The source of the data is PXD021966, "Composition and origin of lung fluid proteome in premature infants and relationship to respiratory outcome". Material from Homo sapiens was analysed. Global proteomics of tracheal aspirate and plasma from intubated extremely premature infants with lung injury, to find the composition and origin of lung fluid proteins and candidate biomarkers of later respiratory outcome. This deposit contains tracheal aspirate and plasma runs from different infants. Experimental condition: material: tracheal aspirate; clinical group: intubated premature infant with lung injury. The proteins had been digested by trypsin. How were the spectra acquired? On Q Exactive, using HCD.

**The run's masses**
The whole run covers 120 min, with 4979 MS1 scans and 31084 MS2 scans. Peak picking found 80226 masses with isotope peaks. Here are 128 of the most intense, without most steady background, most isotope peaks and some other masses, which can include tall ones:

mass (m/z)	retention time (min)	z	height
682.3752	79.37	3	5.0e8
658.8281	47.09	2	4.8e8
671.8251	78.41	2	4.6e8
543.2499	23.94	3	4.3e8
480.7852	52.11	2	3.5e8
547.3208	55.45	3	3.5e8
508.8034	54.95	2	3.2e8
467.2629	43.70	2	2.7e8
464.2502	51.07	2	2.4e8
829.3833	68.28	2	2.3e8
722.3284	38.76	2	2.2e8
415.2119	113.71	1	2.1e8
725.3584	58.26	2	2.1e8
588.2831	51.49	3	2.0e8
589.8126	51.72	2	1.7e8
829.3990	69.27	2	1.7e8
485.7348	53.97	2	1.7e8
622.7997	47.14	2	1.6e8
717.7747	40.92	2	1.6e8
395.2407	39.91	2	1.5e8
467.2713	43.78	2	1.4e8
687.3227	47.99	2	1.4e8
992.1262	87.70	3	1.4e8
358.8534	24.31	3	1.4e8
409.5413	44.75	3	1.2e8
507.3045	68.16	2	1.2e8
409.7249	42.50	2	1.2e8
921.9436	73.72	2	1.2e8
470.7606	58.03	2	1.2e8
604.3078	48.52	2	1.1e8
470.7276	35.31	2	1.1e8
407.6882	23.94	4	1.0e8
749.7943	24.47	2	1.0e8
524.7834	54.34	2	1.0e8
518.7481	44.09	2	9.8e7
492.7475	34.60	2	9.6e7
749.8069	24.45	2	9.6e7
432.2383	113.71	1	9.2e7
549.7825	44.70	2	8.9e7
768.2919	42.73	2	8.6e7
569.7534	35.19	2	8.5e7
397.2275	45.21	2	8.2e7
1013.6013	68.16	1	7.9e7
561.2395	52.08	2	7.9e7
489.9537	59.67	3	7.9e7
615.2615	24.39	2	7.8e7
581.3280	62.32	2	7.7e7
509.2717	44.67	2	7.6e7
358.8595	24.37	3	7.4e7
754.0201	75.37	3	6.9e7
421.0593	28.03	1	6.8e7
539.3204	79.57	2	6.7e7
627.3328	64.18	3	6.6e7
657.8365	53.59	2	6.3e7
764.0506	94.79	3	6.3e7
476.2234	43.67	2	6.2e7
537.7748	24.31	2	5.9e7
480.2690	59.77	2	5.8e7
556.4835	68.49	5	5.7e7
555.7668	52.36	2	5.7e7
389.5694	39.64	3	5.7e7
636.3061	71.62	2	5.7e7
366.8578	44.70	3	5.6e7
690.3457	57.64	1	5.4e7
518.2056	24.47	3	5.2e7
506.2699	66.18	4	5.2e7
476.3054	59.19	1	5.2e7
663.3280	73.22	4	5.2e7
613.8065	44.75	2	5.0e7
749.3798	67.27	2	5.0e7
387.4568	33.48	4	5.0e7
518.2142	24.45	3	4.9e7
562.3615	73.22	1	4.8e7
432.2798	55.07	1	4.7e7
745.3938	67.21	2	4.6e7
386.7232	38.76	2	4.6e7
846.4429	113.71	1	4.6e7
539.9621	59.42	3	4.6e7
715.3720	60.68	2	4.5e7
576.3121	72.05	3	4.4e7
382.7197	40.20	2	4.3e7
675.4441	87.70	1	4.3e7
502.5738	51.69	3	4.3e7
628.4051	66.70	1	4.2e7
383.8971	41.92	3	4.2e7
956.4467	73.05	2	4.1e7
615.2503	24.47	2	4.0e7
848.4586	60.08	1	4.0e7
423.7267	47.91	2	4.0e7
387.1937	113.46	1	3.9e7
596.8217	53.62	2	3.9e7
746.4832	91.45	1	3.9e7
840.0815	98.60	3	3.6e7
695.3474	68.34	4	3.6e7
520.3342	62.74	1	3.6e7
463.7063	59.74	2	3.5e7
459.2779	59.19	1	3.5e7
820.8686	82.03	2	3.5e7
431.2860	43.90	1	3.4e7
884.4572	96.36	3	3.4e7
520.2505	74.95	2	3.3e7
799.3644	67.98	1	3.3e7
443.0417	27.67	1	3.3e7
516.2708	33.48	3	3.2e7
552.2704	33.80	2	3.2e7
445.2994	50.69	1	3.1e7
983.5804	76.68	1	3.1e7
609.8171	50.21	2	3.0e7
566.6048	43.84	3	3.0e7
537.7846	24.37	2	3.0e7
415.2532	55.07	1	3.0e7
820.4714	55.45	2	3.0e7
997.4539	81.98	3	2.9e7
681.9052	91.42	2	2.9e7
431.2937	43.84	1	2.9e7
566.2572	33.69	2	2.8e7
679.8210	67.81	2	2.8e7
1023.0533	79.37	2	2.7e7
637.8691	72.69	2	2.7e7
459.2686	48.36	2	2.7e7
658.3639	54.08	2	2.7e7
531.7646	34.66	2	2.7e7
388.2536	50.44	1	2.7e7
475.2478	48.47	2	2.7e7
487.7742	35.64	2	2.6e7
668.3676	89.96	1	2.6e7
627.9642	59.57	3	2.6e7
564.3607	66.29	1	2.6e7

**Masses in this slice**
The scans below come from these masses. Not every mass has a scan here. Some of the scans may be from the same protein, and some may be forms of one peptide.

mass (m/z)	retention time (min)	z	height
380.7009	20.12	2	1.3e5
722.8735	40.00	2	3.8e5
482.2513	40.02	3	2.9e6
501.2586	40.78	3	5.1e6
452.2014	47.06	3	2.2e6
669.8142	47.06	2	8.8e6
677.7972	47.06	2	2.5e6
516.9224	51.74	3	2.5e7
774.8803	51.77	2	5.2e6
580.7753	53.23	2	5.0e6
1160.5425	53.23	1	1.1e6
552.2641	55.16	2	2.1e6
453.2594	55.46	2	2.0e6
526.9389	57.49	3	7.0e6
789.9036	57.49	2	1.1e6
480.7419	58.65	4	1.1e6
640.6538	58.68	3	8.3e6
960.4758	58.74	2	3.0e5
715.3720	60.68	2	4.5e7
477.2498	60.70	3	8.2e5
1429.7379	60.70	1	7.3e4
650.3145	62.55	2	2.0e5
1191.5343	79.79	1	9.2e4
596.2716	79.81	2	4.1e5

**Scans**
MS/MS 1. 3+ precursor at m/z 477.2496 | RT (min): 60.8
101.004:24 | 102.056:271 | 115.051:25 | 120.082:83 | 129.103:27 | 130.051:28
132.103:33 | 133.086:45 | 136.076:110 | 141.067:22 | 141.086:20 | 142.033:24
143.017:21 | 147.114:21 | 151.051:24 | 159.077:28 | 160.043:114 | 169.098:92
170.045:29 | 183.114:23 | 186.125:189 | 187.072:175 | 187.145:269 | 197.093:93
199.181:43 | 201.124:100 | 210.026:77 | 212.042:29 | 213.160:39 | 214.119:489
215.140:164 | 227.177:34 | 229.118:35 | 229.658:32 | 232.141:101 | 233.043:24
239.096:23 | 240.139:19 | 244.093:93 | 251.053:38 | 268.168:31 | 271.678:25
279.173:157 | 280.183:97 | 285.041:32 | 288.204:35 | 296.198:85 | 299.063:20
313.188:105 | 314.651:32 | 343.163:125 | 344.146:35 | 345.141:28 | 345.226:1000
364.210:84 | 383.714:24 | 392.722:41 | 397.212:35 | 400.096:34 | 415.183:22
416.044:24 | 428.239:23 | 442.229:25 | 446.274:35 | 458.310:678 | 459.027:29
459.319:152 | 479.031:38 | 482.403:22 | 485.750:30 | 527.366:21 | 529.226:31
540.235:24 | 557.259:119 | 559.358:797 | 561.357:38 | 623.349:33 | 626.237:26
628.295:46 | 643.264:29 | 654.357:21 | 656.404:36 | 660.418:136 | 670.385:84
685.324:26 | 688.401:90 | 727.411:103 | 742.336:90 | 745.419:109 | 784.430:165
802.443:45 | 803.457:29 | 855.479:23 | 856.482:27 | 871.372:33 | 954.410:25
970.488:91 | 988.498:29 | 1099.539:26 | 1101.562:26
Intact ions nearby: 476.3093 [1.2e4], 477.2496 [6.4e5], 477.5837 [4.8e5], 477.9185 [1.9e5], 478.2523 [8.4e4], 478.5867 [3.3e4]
Ranked matches: {"VNVEDAGGETLGRL": "99%"}
Fragment annotation: 102.06 -> immonium E | 115.05 -> internal-GG | 132.10 -> y1+ | 159.08 -> internal-DA-CO | 186.13 -> a2+ | 187.07 -> internal-DA | 187.15 -> internal-TL-CO | 197.09 -> b2-NH3+ | 201.12 -> internal-VE-CO | 214.12 -> b2+ | 215.14 -> internal-TL | 229.12 -> internal-VE | 229.66 -> y4++ | 244.09 -> internal-DAG | 280.18 -> y5++ | 288.20 -> y2+ | 313.19 -> b3+ | 343.16 -> internal-NVE | 344.15 -> internal-VED | 345.14 -> internal-GGET | 345.23 -> y3+ | 364.21 -> y7-H2O++ | 392.72 -> y8-H2O++ | 415.18 -> internal-VEDA | 428.24 -> y9-H2O++ | 442.23 -> b4+ | 458.31 -> y4+ | 485.75 -> y10-H2O++ | 540.24 -> b5-NH3+ | 557.26 -> b5+ | 559.36 -> y5+ | 628.30 -> b6+ | 670.39 -> y6-H2O+ | 685.32 -> b7+ | 688.40 -> y6+ | 727.41 -> y7-H2O+ | 742.34 -> b8+ | 745.42 -> y7+ | 784.43 -> y8-H2O+ | 802.44 -> y8+ | 855.48 -> y9-H2O+ | 954.41 -> b10-H2O+ | 970.49 -> y10-H2O+ | 1099.54 -> y11-H2O+

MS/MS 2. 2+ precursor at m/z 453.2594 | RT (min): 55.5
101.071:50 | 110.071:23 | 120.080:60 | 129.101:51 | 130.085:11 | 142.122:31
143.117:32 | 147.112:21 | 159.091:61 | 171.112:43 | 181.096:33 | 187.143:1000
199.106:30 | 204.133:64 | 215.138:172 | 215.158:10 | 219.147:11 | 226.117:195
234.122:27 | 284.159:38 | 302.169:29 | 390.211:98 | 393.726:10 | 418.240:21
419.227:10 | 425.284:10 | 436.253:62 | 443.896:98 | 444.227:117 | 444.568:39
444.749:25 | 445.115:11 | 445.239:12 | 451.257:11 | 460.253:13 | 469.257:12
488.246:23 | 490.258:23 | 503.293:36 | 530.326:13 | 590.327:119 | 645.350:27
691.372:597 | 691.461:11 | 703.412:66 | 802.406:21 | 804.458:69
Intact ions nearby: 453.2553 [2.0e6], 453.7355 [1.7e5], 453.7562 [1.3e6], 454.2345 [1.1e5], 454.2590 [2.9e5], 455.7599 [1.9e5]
Ranked matches: {"TITSLWGK": "99%"}
Fragment annotation: 129.10 -> y1-H2O+ | 130.09 -> y1-NH3+ | 147.11 -> y1+ | 159.09 -> immonium W | 187.14 -> a2+ | 204.13 -> y2+ | 215.14 -> b2+ | 284.16 -> internal-ITS-H2O | 302.17 -> internal-ITS | 390.21 -> y3+ | 393.73 -> y7-H2O++ | 488.25 -> internal-TSLW | 503.29 -> y4+ | 590.33 -> y5+ | 691.37 -> y6+ | 804.46 -> y7+

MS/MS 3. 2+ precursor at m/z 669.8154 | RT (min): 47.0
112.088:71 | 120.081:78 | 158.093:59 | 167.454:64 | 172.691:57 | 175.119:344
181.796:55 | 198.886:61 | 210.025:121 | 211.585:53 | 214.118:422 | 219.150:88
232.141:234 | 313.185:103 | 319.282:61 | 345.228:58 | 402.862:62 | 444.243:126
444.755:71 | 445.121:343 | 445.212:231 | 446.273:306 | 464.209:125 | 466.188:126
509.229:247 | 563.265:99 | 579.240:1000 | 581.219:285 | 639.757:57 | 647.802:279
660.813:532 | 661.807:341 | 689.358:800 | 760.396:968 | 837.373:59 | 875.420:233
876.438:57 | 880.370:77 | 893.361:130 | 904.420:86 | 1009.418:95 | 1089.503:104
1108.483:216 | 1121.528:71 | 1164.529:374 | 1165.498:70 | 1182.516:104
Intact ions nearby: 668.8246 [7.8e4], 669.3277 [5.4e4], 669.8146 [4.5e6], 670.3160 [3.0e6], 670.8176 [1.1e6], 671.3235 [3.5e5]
Ranked matches: {"VNVEDAGGETLGR and a sodium ion in place of a proton (+21.982 Da), position not fixed by the fragments": "90%"}
Fragment annotation: 112.09 -> immonium R-NH3 | 158.09 -> y1-NH3+ | 175.12 -> y1+ | 214.12 -> b2+ | 232.14 -> y2+ | 313.19 -> b3+ | 345.23 -> y3+ | 446.27 -> y4+ | 464.21 -> b4+ | 563.27 -> y11++ | 579.24 -> b5+ | 660.81 -> precursor-H2O++ | 689.36 -> y7+ | 760.40 -> y8+ | 875.42 -> y9+ | 893.36 -> b9+ | 1009.42 -> y10-NH3+ | 1108.48 -> y11-NH3+

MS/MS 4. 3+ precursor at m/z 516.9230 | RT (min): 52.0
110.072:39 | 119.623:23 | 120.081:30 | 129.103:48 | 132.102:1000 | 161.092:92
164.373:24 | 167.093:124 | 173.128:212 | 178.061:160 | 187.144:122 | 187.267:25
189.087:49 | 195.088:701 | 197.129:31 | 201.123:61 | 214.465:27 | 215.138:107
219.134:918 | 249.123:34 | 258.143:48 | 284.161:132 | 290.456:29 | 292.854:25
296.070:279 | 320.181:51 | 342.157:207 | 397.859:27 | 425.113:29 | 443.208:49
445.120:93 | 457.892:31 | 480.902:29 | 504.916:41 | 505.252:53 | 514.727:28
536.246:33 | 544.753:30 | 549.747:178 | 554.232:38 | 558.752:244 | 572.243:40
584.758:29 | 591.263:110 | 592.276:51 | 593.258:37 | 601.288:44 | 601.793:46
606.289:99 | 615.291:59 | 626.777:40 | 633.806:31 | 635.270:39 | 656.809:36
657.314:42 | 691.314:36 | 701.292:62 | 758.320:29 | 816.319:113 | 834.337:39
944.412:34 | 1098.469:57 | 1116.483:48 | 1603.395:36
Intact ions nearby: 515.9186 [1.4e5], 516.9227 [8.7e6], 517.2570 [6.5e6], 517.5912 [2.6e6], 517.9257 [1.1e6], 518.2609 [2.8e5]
Ranked matches: {"GHFTEEDKATITSL": "99%"}
Fragment annotation: 110.07 -> immonium H | 120.08 -> immonium F | 132.10 -> y1+ | 161.09 -> internal-TS-CO | 167.09 -> a2+ | 187.14 -> internal-TI-CO | 189.09 -> internal-TS | 195.09 -> b2+ | 197.13 -> internal-TI-H2O | 201.12 -> y2-H2O+ | 215.14 -> internal-TI | 219.13 -> y2+ | 249.12 -> internal-FT | 320.18 -> y3+ | 342.16 -> b3+ | 443.21 -> b4+ | 549.75 -> b10-H2O++ | 554.23 -> b5-H2O+ | 558.75 -> b10++ | 572.24 -> b5+ | 606.29 -> b11-H2O++ | 615.29 -> b11++ | 656.81 -> b12-H2O++ | 657.31 -> b12-NH3++ | 701.29 -> b6+ | 816.32 -> b7+ | 944.41 -> b8+ | 1098.47 -> b10-H2O+ | 1116.48 -> b10+

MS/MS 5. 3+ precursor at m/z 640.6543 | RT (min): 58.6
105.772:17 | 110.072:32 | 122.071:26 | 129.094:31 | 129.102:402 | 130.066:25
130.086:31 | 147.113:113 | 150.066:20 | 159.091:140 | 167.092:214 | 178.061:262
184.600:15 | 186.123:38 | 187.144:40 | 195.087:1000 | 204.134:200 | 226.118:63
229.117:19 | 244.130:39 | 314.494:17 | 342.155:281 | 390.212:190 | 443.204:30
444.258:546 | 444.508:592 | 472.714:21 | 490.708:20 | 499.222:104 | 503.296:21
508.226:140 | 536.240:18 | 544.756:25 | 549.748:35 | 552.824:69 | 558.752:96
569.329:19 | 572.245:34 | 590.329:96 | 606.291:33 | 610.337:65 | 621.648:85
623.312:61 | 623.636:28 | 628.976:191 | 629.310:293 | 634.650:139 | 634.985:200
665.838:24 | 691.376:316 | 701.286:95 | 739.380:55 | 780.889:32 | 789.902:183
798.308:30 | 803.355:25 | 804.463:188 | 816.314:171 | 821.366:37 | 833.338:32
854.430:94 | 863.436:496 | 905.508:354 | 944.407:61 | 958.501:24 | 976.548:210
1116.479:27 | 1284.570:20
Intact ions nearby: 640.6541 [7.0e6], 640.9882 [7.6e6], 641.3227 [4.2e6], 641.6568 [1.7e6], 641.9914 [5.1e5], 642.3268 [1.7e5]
Against scan 4, the neutral mass is about 371.19 Da heavier. Recurring here: scan 4's b2+, b3+, b4+, b5+, b6+, b7+, b8+ and b10++. Moved by the same mass: that scan's y1+ to 503.30 (y4+ here), y2+ to 590.33 (y5+ here), y3+ to 691.38 (y6+ here).
Ranked matches: {"GHFTEEDKATITSLWGK": "99%"}
Fragment annotation: 110.07 -> immonium H | 129.10 -> y1-H2O+ | 130.09 -> y1-NH3+ | 147.11 -> y1+ | 159.09 -> immonium W | 167.09 -> a2+ | 186.12 -> y2-H2O+ | 195.09 -> b2+ | 204.13 -> y2+ | 244.13 -> internal-DK | 342.16 -> b3+ | 390.21 -> y3+ | 443.20 -> b4+ | 499.22 -> b9-H2O++ | 503.30 -> y4+ | 508.23 -> b9++ | 549.75 -> b10-H2O++ | 552.82 -> y10++ | 558.75 -> b10++ | 572.25 -> b5+ | 590.33 -> y5+ | 606.29 -> b11-H2O++ | 610.34 -> y11++ | 621.65 -> y16+++ | 634.65 -> precursor-H2O+++ | 634.99 -> precursor-NH3+++ | 691.38 -> y6+ | 701.29 -> b6+ | 739.38 -> y13++ | 789.90 -> y14++ | 798.31 -> b7-H2O+ | 804.46 -> y7+ | 816.31 -> b7+ | 854.43 -> y15-H2O++ | 863.44 -> y15++ | 905.51 -> y8+ | 944.41 -> b8+ | 976.55 -> y9+

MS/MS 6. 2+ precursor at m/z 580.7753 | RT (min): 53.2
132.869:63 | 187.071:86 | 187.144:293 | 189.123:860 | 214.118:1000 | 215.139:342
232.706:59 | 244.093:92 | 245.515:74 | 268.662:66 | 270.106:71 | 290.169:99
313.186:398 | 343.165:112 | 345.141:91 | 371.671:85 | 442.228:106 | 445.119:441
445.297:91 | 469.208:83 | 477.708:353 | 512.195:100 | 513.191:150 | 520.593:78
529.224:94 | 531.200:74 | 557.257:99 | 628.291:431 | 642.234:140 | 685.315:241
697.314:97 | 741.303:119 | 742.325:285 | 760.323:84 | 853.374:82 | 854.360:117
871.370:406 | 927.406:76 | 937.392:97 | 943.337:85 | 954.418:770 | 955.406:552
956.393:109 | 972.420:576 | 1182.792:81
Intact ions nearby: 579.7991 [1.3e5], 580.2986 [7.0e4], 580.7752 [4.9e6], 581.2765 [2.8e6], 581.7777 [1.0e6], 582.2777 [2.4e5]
Against scan 1, the neutral mass is about 269.19 Da lighter. The peaks in common include that scan's b2+, b3+, b4+, b5+, b6+, b7+ and b8+. Shifted by that mass: that scan's y4+ to 189.12 (y2+ here), y5+ to 290.17 (y3+ here).
Ranked matches: {"VNVEDAGGETLG": "99%"}
Fragment annotation: 187.07 -> internal-DA | 187.14 -> internal-TL-CO | 189.12 -> y2+ | 214.12 -> b2+ | 215.14 -> internal-TL | 244.09 -> internal-DAG | 290.17 -> y3+ | 313.19 -> b3+ | 345.14 -> internal-GGET | 442.23 -> b4+ | 557.26 -> b5+ | 628.29 -> b6+ | 685.32 -> b7+ | 742.33 -> b8+ | 853.37 -> b9-H2O+ | 854.36 -> b9-NH3+ | 871.37 -> b9+ | 954.42 -> b10-H2O+ | 955.41 -> b10-NH3+ | 972.42 -> b10+

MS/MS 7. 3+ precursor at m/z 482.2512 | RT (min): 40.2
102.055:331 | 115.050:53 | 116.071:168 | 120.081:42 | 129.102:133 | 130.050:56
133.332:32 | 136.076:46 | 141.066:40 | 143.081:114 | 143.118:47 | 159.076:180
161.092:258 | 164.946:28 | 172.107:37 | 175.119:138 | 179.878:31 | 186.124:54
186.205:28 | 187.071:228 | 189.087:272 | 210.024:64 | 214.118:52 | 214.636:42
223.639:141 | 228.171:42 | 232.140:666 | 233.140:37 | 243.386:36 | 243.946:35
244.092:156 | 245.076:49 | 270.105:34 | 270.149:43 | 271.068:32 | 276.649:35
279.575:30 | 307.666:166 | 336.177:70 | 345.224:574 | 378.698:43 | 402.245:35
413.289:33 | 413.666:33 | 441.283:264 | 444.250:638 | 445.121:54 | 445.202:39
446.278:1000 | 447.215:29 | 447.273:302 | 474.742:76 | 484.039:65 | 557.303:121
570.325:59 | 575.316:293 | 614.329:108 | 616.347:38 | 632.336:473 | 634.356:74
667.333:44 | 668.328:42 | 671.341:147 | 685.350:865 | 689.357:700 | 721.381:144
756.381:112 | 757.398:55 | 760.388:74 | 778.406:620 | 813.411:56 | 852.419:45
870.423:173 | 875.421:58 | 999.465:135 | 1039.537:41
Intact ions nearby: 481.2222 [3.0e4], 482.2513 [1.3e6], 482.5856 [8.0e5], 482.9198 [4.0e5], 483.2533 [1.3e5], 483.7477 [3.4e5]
Compared with scan 3, the neutral mass is about 106.12 Da heavier. Recurring here: that scan's y1+, y2+, y3+, y4+, y7+, y8+ and y9+. Moved by the same mass: scan 3's b4+ to 570.33 (b5+ here), b5+ to 685.35 (b6+ here), b9+ to 999.47 (b10+ here).
Ranked matches: {"KVNVEDAGGETLGR": "99%"}
Fragment annotation: 102.06 -> immonium E | 115.05 -> internal-GG | 159.08 -> internal-DA-CO | 175.12 -> y1+ | 186.12 -> internal-VN-CO | 187.07 -> internal-DA | 214.12 -> internal-VN | 214.64 -> y4-H2O++ | 223.64 -> y4++ | 228.17 -> b2+ | 232.14 -> y2+ | 244.09 -> internal-DAG | 245.08 -> internal-ED | 307.67 -> y6-H2O++ | 336.18 -> y7-H2O++ | 345.22 -> y3+ | 378.70 -> b7++ | 413.29 -> a4+ | 441.28 -> b4+ | 446.28 -> y4+ | 557.30 -> y5-H2O+ | 570.33 -> b5+ | 575.32 -> y5+ | 614.33 -> y6-H2O+ | 632.34 -> y6+ | 667.33 -> b6-H2O+ | 668.33 -> b6-NH3+ | 671.34 -> y7-H2O+ | 685.35 -> b6+ | 689.36 -> y7+ | 756.38 -> b7+ | 760.39 -> y8+ | 813.41 -> b8+ | 852.42 -> b9-H2O+ | 870.42 -> b9+ | 875.42 -> y9+ | 999.47 -> b10+

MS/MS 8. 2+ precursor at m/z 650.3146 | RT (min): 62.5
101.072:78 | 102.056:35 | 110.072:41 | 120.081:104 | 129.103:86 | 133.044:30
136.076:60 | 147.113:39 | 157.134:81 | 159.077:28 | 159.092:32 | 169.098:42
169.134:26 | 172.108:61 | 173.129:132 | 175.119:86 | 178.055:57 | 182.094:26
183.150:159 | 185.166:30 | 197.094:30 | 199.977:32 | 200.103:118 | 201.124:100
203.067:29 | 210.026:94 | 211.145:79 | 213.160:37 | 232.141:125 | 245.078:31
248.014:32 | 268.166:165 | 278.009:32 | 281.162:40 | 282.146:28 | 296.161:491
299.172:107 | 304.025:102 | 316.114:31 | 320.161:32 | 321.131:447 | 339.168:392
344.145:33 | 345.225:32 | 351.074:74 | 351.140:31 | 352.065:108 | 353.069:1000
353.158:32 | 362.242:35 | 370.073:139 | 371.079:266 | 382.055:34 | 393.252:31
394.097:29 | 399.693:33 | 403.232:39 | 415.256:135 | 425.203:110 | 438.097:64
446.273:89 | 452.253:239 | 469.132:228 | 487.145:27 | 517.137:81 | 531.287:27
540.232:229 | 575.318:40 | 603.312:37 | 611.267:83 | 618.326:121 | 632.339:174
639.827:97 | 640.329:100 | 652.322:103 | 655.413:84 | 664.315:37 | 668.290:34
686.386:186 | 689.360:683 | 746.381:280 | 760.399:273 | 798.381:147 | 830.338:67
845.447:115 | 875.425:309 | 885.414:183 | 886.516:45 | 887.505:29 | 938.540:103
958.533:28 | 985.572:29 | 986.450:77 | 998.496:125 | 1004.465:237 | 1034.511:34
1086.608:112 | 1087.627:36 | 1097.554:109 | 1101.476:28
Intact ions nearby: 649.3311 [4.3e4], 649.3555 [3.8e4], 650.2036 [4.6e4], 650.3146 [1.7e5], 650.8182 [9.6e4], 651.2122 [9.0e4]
Against scan 3, the neutral mass is about 39.00 Da lighter. The peaks in common include that scan's y1+, y2+, y3+, y4+, y7+, y8+ and y9+. Shifted by that mass: scan 3's b4+ to 425.20, b5+ to 540.23.
Ranked matches: {"VN(-17.03)VEDAGGETLGR": "70%"}
Fragment annotation: 102.06 -> immonium E | 169.10 -> a2+ | 175.12 -> y1+ | 197.09 -> b2+ | 232.14 -> y2+ | 268.17 -> a3+ | 296.16 -> b3+ | 316.11 -> internal-EDA | 344.15 -> internal-VED | 345.23 -> y3+ | 425.20 -> b4+ | 446.27 -> y4+ | 540.23 -> b5+ | 575.32 -> y5+ | 611.27 -> b6+ | 632.34 -> y6+ | 668.29 -> b7+ | 689.36 -> y7+ | 760.40 -> y8+ | 875.43 -> y9+ | 986.45 -> y10-H2O+ | 1004.47 -> y10+

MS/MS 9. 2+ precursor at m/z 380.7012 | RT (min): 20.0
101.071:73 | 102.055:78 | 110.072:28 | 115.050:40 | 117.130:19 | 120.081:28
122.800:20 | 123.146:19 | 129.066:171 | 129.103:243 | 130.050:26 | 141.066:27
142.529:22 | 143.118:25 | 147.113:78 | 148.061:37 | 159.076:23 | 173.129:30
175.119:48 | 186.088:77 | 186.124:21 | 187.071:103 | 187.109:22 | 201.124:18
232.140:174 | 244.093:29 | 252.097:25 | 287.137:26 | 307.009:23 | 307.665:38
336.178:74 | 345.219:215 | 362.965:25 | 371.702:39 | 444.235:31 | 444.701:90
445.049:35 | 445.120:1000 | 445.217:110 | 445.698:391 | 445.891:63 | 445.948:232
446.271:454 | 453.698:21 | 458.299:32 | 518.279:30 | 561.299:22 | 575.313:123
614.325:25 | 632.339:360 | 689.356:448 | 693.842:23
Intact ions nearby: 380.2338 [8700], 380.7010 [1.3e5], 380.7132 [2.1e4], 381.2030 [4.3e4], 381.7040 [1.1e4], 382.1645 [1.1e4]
Against scan 7, the neutral mass is about 684.34 Da lighter. Recurring here: that scan's y1+, y2+, y3+, y4+, y5+, y6+ and y7+. Shifted by that mass: that scan's b8+ to 129.07 (b2+ here).
Ranked matches: {"AGGETLGR": "99%"}
Fragment annotation: 101.07 -> a2+ | 102.06 -> immonium E | 115.05 -> internal-GG | 129.07 -> b2+ | 159.08 -> internal-GE-CO | 175.12 -> y1+ | 186.09 -> b3+ | 187.07 -> internal-GE | 232.14 -> y2+ | 244.09 -> internal-GGE | 307.67 -> y6-H2O++ | 336.18 -> y7-H2O++ | 345.22 -> y3+ | 371.70 -> precursor-H2O++ | 446.27 -> y4+ | 575.31 -> y5+ | 614.33 -> y6-H2O+ | 632.34 -> y6+ | 689.36 -> y7+

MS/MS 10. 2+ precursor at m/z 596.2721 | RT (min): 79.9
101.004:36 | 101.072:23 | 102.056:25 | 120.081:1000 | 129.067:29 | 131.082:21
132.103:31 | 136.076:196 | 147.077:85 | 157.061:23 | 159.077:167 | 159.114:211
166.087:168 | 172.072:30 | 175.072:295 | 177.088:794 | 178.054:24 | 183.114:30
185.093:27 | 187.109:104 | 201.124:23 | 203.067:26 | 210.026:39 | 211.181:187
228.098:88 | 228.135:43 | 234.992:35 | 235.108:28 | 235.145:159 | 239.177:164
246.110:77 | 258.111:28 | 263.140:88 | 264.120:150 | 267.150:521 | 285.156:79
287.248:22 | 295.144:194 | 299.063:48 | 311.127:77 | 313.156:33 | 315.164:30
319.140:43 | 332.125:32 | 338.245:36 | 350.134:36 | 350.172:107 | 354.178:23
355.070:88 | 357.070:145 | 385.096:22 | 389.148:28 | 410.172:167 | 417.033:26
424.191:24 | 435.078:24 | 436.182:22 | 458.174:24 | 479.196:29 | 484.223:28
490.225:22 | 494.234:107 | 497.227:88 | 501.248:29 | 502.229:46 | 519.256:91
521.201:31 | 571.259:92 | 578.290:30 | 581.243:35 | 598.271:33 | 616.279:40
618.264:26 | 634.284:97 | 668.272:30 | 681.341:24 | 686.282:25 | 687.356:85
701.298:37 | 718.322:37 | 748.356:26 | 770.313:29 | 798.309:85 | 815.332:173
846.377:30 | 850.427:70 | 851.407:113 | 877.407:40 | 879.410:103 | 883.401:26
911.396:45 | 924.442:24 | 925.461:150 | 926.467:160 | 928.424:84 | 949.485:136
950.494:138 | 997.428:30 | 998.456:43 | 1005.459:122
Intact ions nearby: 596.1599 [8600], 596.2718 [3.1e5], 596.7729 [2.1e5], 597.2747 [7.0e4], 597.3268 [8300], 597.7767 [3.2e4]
Ranked matches: {"FFDSFGNLSSA": "99%"}
Fragment annotation: 120.08 -> immonium F | 159.08 -> y2-H2O+ | 177.09 -> y2+ | 246.11 -> y3-H2O+ | 264.12 -> y3+ | 267.15 -> a2+ | 285.16 -> internal-GNL | 295.14 -> b2+ | 319.14 -> internal-FGN | 332.13 -> internal-FDS-H2O | 350.13 -> internal-FDS | 410.17 -> b3+ | 479.20 -> b4-H2O+ | 701.30 -> b6+ | 798.31 -> b7-NH3+ | 815.33 -> b7+ | 911.40 -> b8-NH3+ | 928.42 -> b8+

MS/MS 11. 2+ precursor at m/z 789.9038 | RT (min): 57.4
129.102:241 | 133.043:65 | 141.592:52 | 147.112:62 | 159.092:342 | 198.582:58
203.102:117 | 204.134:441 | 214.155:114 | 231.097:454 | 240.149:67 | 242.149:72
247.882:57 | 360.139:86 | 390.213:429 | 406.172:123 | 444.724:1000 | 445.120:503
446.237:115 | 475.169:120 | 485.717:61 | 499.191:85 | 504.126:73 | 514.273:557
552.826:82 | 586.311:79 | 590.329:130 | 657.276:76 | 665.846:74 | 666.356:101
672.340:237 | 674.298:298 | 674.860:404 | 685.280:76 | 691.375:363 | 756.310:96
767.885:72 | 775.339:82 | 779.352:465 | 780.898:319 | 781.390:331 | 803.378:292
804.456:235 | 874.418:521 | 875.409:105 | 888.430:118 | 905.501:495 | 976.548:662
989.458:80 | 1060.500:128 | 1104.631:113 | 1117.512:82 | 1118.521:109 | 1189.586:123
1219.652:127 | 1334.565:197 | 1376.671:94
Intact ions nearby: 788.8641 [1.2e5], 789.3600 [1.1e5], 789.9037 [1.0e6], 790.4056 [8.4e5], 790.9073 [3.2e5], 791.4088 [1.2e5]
Compared with scan 5, the neutral mass is about 341.15 Da lighter. The peaks in common include scan 5's y2+, y3+, y5+, y6+, y7+, y8+, y9+ and y10++. Moved by the same mass: that scan's b5+ to 231.10 (b2+ here), b6+ to 360.14 (b3+ here), b7+ to 475.17 (b4+ here).
Ranked matches: {"TEEDKATITSLWGK": "99%"}
Fragment annotation: 129.10 -> y1-H2O+ | 147.11 -> y1+ | 159.09 -> immonium W | 203.10 -> a2+ | 204.13 -> y2+ | 231.10 -> b2+ | 360.14 -> b3+ | 390.21 -> y3+ | 444.72 -> b8++ | 475.17 -> b4+ | 552.83 -> y10++ | 590.33 -> y5+ | 657.28 -> b6-NH3+ | 665.85 -> y12-H2O++ | 666.36 -> y12-NH3++ | 674.30 -> b6+ | 674.86 -> y12++ | 691.38 -> y6+ | 775.34 -> b7+ | 780.90 -> precursor-H2O++ | 781.39 -> precursor-NH3++ | 804.46 -> y7+ | 888.43 -> b8+ | 905.50 -> y8+ | 976.55 -> y9+ | 1104.63 -> y10+ | 1189.59 -> b11+ | 1219.65 -> y11+

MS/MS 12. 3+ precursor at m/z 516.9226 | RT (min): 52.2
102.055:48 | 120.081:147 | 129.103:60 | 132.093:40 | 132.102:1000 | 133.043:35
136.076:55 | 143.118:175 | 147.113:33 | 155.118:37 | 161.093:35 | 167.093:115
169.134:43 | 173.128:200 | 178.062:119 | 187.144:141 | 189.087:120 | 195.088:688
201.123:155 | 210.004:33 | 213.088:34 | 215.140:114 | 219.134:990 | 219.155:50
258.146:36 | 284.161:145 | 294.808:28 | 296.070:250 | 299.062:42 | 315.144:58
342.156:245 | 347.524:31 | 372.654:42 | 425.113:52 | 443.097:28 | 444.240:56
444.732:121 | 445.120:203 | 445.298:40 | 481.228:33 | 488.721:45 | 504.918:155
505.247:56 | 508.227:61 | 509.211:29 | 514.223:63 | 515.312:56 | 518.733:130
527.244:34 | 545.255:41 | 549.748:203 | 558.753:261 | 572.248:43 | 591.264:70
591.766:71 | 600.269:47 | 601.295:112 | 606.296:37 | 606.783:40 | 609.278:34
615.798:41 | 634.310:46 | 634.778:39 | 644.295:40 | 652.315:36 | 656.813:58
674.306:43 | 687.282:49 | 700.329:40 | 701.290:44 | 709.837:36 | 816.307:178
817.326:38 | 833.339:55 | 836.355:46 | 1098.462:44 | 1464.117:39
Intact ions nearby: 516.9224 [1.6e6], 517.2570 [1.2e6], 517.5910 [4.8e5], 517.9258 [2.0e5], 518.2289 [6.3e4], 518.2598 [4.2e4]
The same precursor as scan 4 and at about the same time. Shared peaks include that scan's b2+, b3+, b5+, b6+, b10++, y1+ and y2+.
Ranked matches: {"GHFTEEDKATITSL": "99%"}
Fragment annotation: 102.06 -> immonium E | 120.08 -> immonium F | 132.10 -> y1+ | 161.09 -> internal-TS-CO | 167.09 -> a2+ | 187.14 -> internal-TI-CO | 189.09 -> internal-TS | 195.09 -> b2+ | 201.12 -> y2-H2O+ | 215.14 -> internal-TI | 219.13 -> y2+ | 342.16 -> b3+ | 508.23 -> b9++ | 549.75 -> b10-H2O++ | 558.75 -> b10++ | 572.25 -> b5+ | 606.30 -> b11-H2O++ | 606.78 -> b11-NH3++ | 656.81 -> b12-H2O++ | 700.33 -> b13-H2O++ | 701.29 -> b6+

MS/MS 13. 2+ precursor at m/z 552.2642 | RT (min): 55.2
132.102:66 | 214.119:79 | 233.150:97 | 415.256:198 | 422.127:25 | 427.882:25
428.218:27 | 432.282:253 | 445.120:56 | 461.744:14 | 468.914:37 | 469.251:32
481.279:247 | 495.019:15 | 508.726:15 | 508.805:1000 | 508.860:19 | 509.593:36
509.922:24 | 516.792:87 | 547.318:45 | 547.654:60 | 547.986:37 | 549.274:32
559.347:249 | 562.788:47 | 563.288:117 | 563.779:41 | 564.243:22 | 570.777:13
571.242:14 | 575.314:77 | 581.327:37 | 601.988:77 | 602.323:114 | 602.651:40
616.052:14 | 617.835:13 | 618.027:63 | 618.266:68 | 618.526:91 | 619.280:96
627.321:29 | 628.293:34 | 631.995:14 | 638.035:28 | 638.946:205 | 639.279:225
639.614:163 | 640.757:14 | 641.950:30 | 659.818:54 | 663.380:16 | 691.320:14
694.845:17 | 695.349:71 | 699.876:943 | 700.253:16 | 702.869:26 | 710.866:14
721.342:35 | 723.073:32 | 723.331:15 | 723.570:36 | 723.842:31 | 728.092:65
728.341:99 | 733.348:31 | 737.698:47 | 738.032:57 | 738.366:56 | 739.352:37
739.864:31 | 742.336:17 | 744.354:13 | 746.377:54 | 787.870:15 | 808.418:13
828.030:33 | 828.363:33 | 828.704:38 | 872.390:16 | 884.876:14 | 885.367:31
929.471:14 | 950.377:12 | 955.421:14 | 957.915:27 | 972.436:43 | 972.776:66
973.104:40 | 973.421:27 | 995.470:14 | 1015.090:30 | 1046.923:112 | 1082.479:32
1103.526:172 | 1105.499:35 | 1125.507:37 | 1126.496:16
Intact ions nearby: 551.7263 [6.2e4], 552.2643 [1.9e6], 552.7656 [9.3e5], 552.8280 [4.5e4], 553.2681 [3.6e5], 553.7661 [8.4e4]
Relative to scan 6, this peptide measures about 57.02 Da lighter. Recurring here: scan 6's b2+, b6+, b8+ and b10+. Moved by the same mass: scan 6's y2+ to 132.10 (y1+ here), y3+ to 233.15 (y2+ here).
Ranked matches: {"VNVEDAGGETL": "60%"}
Fragment annotation: 132.10 -> y1+ | 214.12 -> b2+ | 233.15 -> y2+ | 628.29 -> b6+ | 742.34 -> b8+ | 872.39 -> y9-H2O+ | 972.44 -> b10+ | 1103.53 -> precursor+

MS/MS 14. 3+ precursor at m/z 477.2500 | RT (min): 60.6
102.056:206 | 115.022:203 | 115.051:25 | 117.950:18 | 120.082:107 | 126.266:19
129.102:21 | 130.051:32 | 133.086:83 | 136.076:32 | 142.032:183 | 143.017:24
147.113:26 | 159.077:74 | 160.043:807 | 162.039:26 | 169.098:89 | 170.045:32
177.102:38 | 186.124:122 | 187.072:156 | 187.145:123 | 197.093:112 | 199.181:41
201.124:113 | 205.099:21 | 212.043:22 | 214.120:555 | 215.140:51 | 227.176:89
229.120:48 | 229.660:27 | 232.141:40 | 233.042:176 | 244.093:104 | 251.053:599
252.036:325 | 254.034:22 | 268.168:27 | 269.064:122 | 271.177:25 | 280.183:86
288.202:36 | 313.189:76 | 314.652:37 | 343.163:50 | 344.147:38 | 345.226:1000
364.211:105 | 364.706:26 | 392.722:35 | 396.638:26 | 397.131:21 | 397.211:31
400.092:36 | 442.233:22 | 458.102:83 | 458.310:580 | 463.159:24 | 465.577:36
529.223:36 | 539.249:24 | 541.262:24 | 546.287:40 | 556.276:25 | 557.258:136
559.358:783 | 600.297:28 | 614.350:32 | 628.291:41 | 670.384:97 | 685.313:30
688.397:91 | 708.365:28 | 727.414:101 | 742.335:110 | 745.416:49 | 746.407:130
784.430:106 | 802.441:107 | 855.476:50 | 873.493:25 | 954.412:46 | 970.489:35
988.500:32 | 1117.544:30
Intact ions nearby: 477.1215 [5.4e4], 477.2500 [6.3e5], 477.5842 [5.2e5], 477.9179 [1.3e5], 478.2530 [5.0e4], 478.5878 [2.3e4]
Same precursor as scan 1 and at about the same time. Shared peaks include that scan's y3+, y4+, y4++, y5+, y5++, y6+, y7+ and y8+.
Ranked matches: {"VNVEDAGGETLGRL": "99%"}
Fragment annotation: 102.06 -> immonium E | 115.05 -> internal-GG | 159.08 -> internal-DA-CO | 186.12 -> a2+ | 187.07 -> internal-DA | 187.15 -> internal-TL-CO | 197.09 -> b2-NH3+ | 201.12 -> internal-VE-CO | 214.12 -> b2+ | 215.14 -> internal-TL | 229.12 -> internal-VE | 229.66 -> y4++ | 244.09 -> internal-DAG | 271.18 -> y2-NH3+ | 280.18 -> y5++ | 288.20 -> y2+ | 313.19 -> b3+ | 343.16 -> internal-NVE | 344.15 -> internal-VED | 345.23 -> y3+ | 364.21 -> y7-H2O++ | 364.71 -> y7-NH3++ | 392.72 -> y8-H2O++ | 442.23 -> b4+ | 458.31 -> y4+ | 539.25 -> b5-H2O+ | 557.26 -> b5+ | 559.36 -> y5+ | 600.30 -> y12-NH3++ | 628.29 -> b6+ | 670.38 -> y6-H2O+ | 685.31 -> b7+ | 688.40 -> y6+ | 727.41 -> y7-H2O+ | 742.34 -> b8+ | 745.42 -> y7+ | 784.43 -> y8-H2O+ | 802.44 -> y8+ | 855.48 -> y9-H2O+ | 873.49 -> y9+ | 954.41 -> b10-H2O+ | 970.49 -> y10-H2O+ | 988.50 -> y10+ | 1117.54 -> y11+

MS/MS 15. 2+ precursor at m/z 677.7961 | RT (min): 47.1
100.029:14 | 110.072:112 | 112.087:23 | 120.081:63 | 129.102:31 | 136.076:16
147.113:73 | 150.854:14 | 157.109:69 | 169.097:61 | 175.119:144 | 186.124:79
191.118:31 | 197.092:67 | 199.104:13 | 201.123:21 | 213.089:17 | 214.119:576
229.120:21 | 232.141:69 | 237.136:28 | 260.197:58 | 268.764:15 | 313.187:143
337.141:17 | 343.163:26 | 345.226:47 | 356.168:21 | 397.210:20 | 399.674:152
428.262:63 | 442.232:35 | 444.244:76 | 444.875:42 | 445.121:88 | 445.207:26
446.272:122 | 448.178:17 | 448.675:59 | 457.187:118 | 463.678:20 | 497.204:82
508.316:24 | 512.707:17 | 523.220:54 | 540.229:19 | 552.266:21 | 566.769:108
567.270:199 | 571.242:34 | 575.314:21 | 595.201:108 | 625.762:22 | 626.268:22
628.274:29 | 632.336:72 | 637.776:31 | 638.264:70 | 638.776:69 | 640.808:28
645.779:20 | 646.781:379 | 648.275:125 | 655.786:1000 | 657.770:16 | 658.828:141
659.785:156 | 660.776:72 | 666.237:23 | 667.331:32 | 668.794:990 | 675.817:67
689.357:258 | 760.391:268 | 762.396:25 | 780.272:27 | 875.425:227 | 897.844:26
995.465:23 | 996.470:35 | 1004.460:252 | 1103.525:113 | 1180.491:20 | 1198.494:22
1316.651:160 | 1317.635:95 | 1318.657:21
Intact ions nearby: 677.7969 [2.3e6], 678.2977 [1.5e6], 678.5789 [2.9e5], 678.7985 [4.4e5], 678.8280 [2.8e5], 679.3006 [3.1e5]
Relative to scan 3, this peptide measures about 15.96 Da heavier. The peaks in common include scan 3's b3+, y1+, y2+, y3+, y4+, y7+, y8+ and y9+. Moved by the same mass, divided by the ion's charge: that scan's b5+ to 595.20, y11++ to 571.24.
Ranked matches: {"VNVEDAGGETLGR + a calcium ion in place of two protons (+37.947 Da) (site open)": "90%"}
Fragment annotation: 112.09 -> immonium R-NH3 | 157.11 -> y1-H2O+ | 175.12 -> y1+ | 186.12 -> a2+ | 197.09 -> b2-NH3+ | 214.12 -> b2+ | 232.14 -> y2+ | 313.19 -> b3+ | 345.23 -> y3+ | 428.26 -> y4-H2O+ | 446.27 -> y4+ | 512.71 -> y10-H2O++ | 571.24 -> y11++ | 575.31 -> y5+ | 595.20 -> b5+ | 632.34 -> y6+ | 666.24 -> b6+ | 668.79 -> precursor-H2O++ | 689.36 -> y7+ | 760.39 -> y8+ | 875.43 -> y9+ | 1180.49 -> b12+

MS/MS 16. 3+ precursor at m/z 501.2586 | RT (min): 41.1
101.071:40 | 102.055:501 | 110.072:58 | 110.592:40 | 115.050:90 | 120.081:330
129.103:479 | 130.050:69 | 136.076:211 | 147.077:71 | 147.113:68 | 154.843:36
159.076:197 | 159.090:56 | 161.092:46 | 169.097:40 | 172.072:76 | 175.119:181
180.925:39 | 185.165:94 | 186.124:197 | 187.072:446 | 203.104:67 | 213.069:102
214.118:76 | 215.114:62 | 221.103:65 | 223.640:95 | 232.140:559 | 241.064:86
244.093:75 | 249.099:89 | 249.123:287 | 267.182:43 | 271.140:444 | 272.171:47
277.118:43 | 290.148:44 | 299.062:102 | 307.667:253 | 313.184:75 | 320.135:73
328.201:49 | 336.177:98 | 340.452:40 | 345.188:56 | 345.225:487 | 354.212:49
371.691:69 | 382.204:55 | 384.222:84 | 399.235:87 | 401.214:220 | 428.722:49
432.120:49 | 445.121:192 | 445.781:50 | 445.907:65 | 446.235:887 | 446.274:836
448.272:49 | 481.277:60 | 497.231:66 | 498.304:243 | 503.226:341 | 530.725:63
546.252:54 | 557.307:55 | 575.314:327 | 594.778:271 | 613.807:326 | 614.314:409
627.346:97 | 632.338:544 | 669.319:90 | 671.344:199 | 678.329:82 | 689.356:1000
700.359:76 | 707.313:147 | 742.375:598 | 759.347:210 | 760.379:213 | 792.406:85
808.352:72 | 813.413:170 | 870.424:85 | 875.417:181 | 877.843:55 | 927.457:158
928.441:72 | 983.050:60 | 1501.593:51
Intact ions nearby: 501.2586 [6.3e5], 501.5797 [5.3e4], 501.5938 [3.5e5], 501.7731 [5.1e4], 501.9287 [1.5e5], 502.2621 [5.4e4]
Relative to scan 7, the neutral mass is about 57.02 Da heavier. The peaks in common include that scan's y2+, y3+, y4+, y4++, y5+, y6+, y7+ and y9+. Moved by the same mass: that scan's b4+ to 498.30 (b5+ here), b5+ to 627.35 (b6+ here), b6+ to 742.38 (b7+ here), b7+ to 813.41 (b8+ here), b8+ to 870.42 (b9+ here).
Ranked matches: {"GKVNVEDAGGETLGR": "99%"}
Fragment annotation: 102.06 -> immonium E | 115.05 -> internal-GG | 159.08 -> internal-DA-CO | 169.10 -> b2-NH3+ | 175.12 -> y1+ | 186.12 -> b2+ | 187.07 -> internal-DA | 214.12 -> internal-VN | 215.11 -> y2-NH3+ | 223.64 -> y4++ | 232.14 -> y2+ | 244.09 -> internal-DAG | 267.18 -> b3-H2O+ | 307.67 -> y6-H2O++ | 313.18 -> internal-VNV | 328.20 -> y3-NH3+ | 336.18 -> y7-H2O++ | 345.23 -> y3+ | 371.69 -> b7++ | 382.20 -> b4-NH3+ | 399.24 -> b4+ | 446.27 -> y4+ | 481.28 -> b5-NH3+ | 498.30 -> b5+ | 557.31 -> y5-H2O+ | 575.31 -> y5+ | 627.35 -> b6+ | 632.34 -> y6+ | 671.34 -> y7-H2O+ | 689.36 -> y7+ | 742.38 -> b7+ | 813.41 -> b8+ | 870.42 -> b9+ | 875.42 -> y9+ | 927.46 -> b10+

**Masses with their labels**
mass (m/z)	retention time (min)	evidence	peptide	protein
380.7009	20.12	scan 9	AGGETLGR	HBG2 (or a close relative)
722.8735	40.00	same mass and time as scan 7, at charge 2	KVNVEDAGGETLGR	HBG2 (or a close relative)
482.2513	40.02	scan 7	KVNVEDAGGETLGR	HBG2 (or a close relative)
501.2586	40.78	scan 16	GKVNVEDAGGETLGR	HBG2 (or a close relative)
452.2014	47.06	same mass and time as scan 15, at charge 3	VNVEDAGGETLGR + a calcium ion in place of two protons (+37.947 Da) (site open)	HBG2 (or a close relative)
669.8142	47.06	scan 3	VNVEDAGGETLGR with a sodium ion in place of a proton (+21.982 Da); the site is not settled	HBG2 (or a close relative)
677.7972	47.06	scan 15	VNVEDAGGETLGR, carrying a calcium ion in place of two protons (+37.947 Da) at an undetermined site	HBG2 (or a close relative)
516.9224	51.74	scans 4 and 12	GHFTEEDKATITSL	HBG2 (or a close relative)
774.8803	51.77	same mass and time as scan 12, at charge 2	GHFTEEDKATITSL	HBG2 (or a close relative)
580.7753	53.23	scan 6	VNVEDAGGETLG	HBG2 (or a close relative)
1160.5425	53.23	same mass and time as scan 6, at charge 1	VNVEDAGGETLG	HBG2 (or a close relative)
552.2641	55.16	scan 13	VNVEDAGGETL (uncertain)	HBG2 (or a close relative), if the peptide is right
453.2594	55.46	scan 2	TITSLWGK	HBG2 (or a close relative)
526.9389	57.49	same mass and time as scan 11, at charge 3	TEEDKATITSLWGK	HBG2 (or a close relative)
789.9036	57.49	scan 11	TEEDKATITSLWGK	HBG2 (or a close relative)
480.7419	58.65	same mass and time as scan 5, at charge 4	GHFTEEDKATITSLWGK	HBG2 (or a close relative)
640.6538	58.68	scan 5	GHFTEEDKATITSLWGK	HBG2 (or a close relative)
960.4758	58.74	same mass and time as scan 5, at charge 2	GHFTEEDKATITSLWGK	HBG2 (or a close relative)
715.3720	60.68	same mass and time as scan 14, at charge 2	VNVEDAGGETLGRL	HBG2 (or a close relative)
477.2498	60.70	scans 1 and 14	VNVEDAGGETLGRL	HBG2 (or a close relative)
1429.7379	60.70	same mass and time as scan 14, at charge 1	VNVEDAGGETLGRL	HBG2 (or a close relative)
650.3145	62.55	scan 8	VN(-17.03)VEDAGGETLGR (uncertain)	HBG2 (or a close relative), if the peptide is right
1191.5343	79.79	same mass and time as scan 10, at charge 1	FFDSFGNLSSA	HBG2 (or a close relative)
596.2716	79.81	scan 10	FFDSFGNLSSA	HBG2 (or a close relative)

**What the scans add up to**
- Scans 1, 2, 3, 4, 5, 6, 7, 9, 10, 11, 12, 14, 15 and 16: 11 peptides of Hemoglobin subunit gamma-2 (HBG2, P69892). These scans cover residues 2-32 and 42-52 of its 147 residues. Each could also come from a close relative. Scans 8 and 13 may belong here too.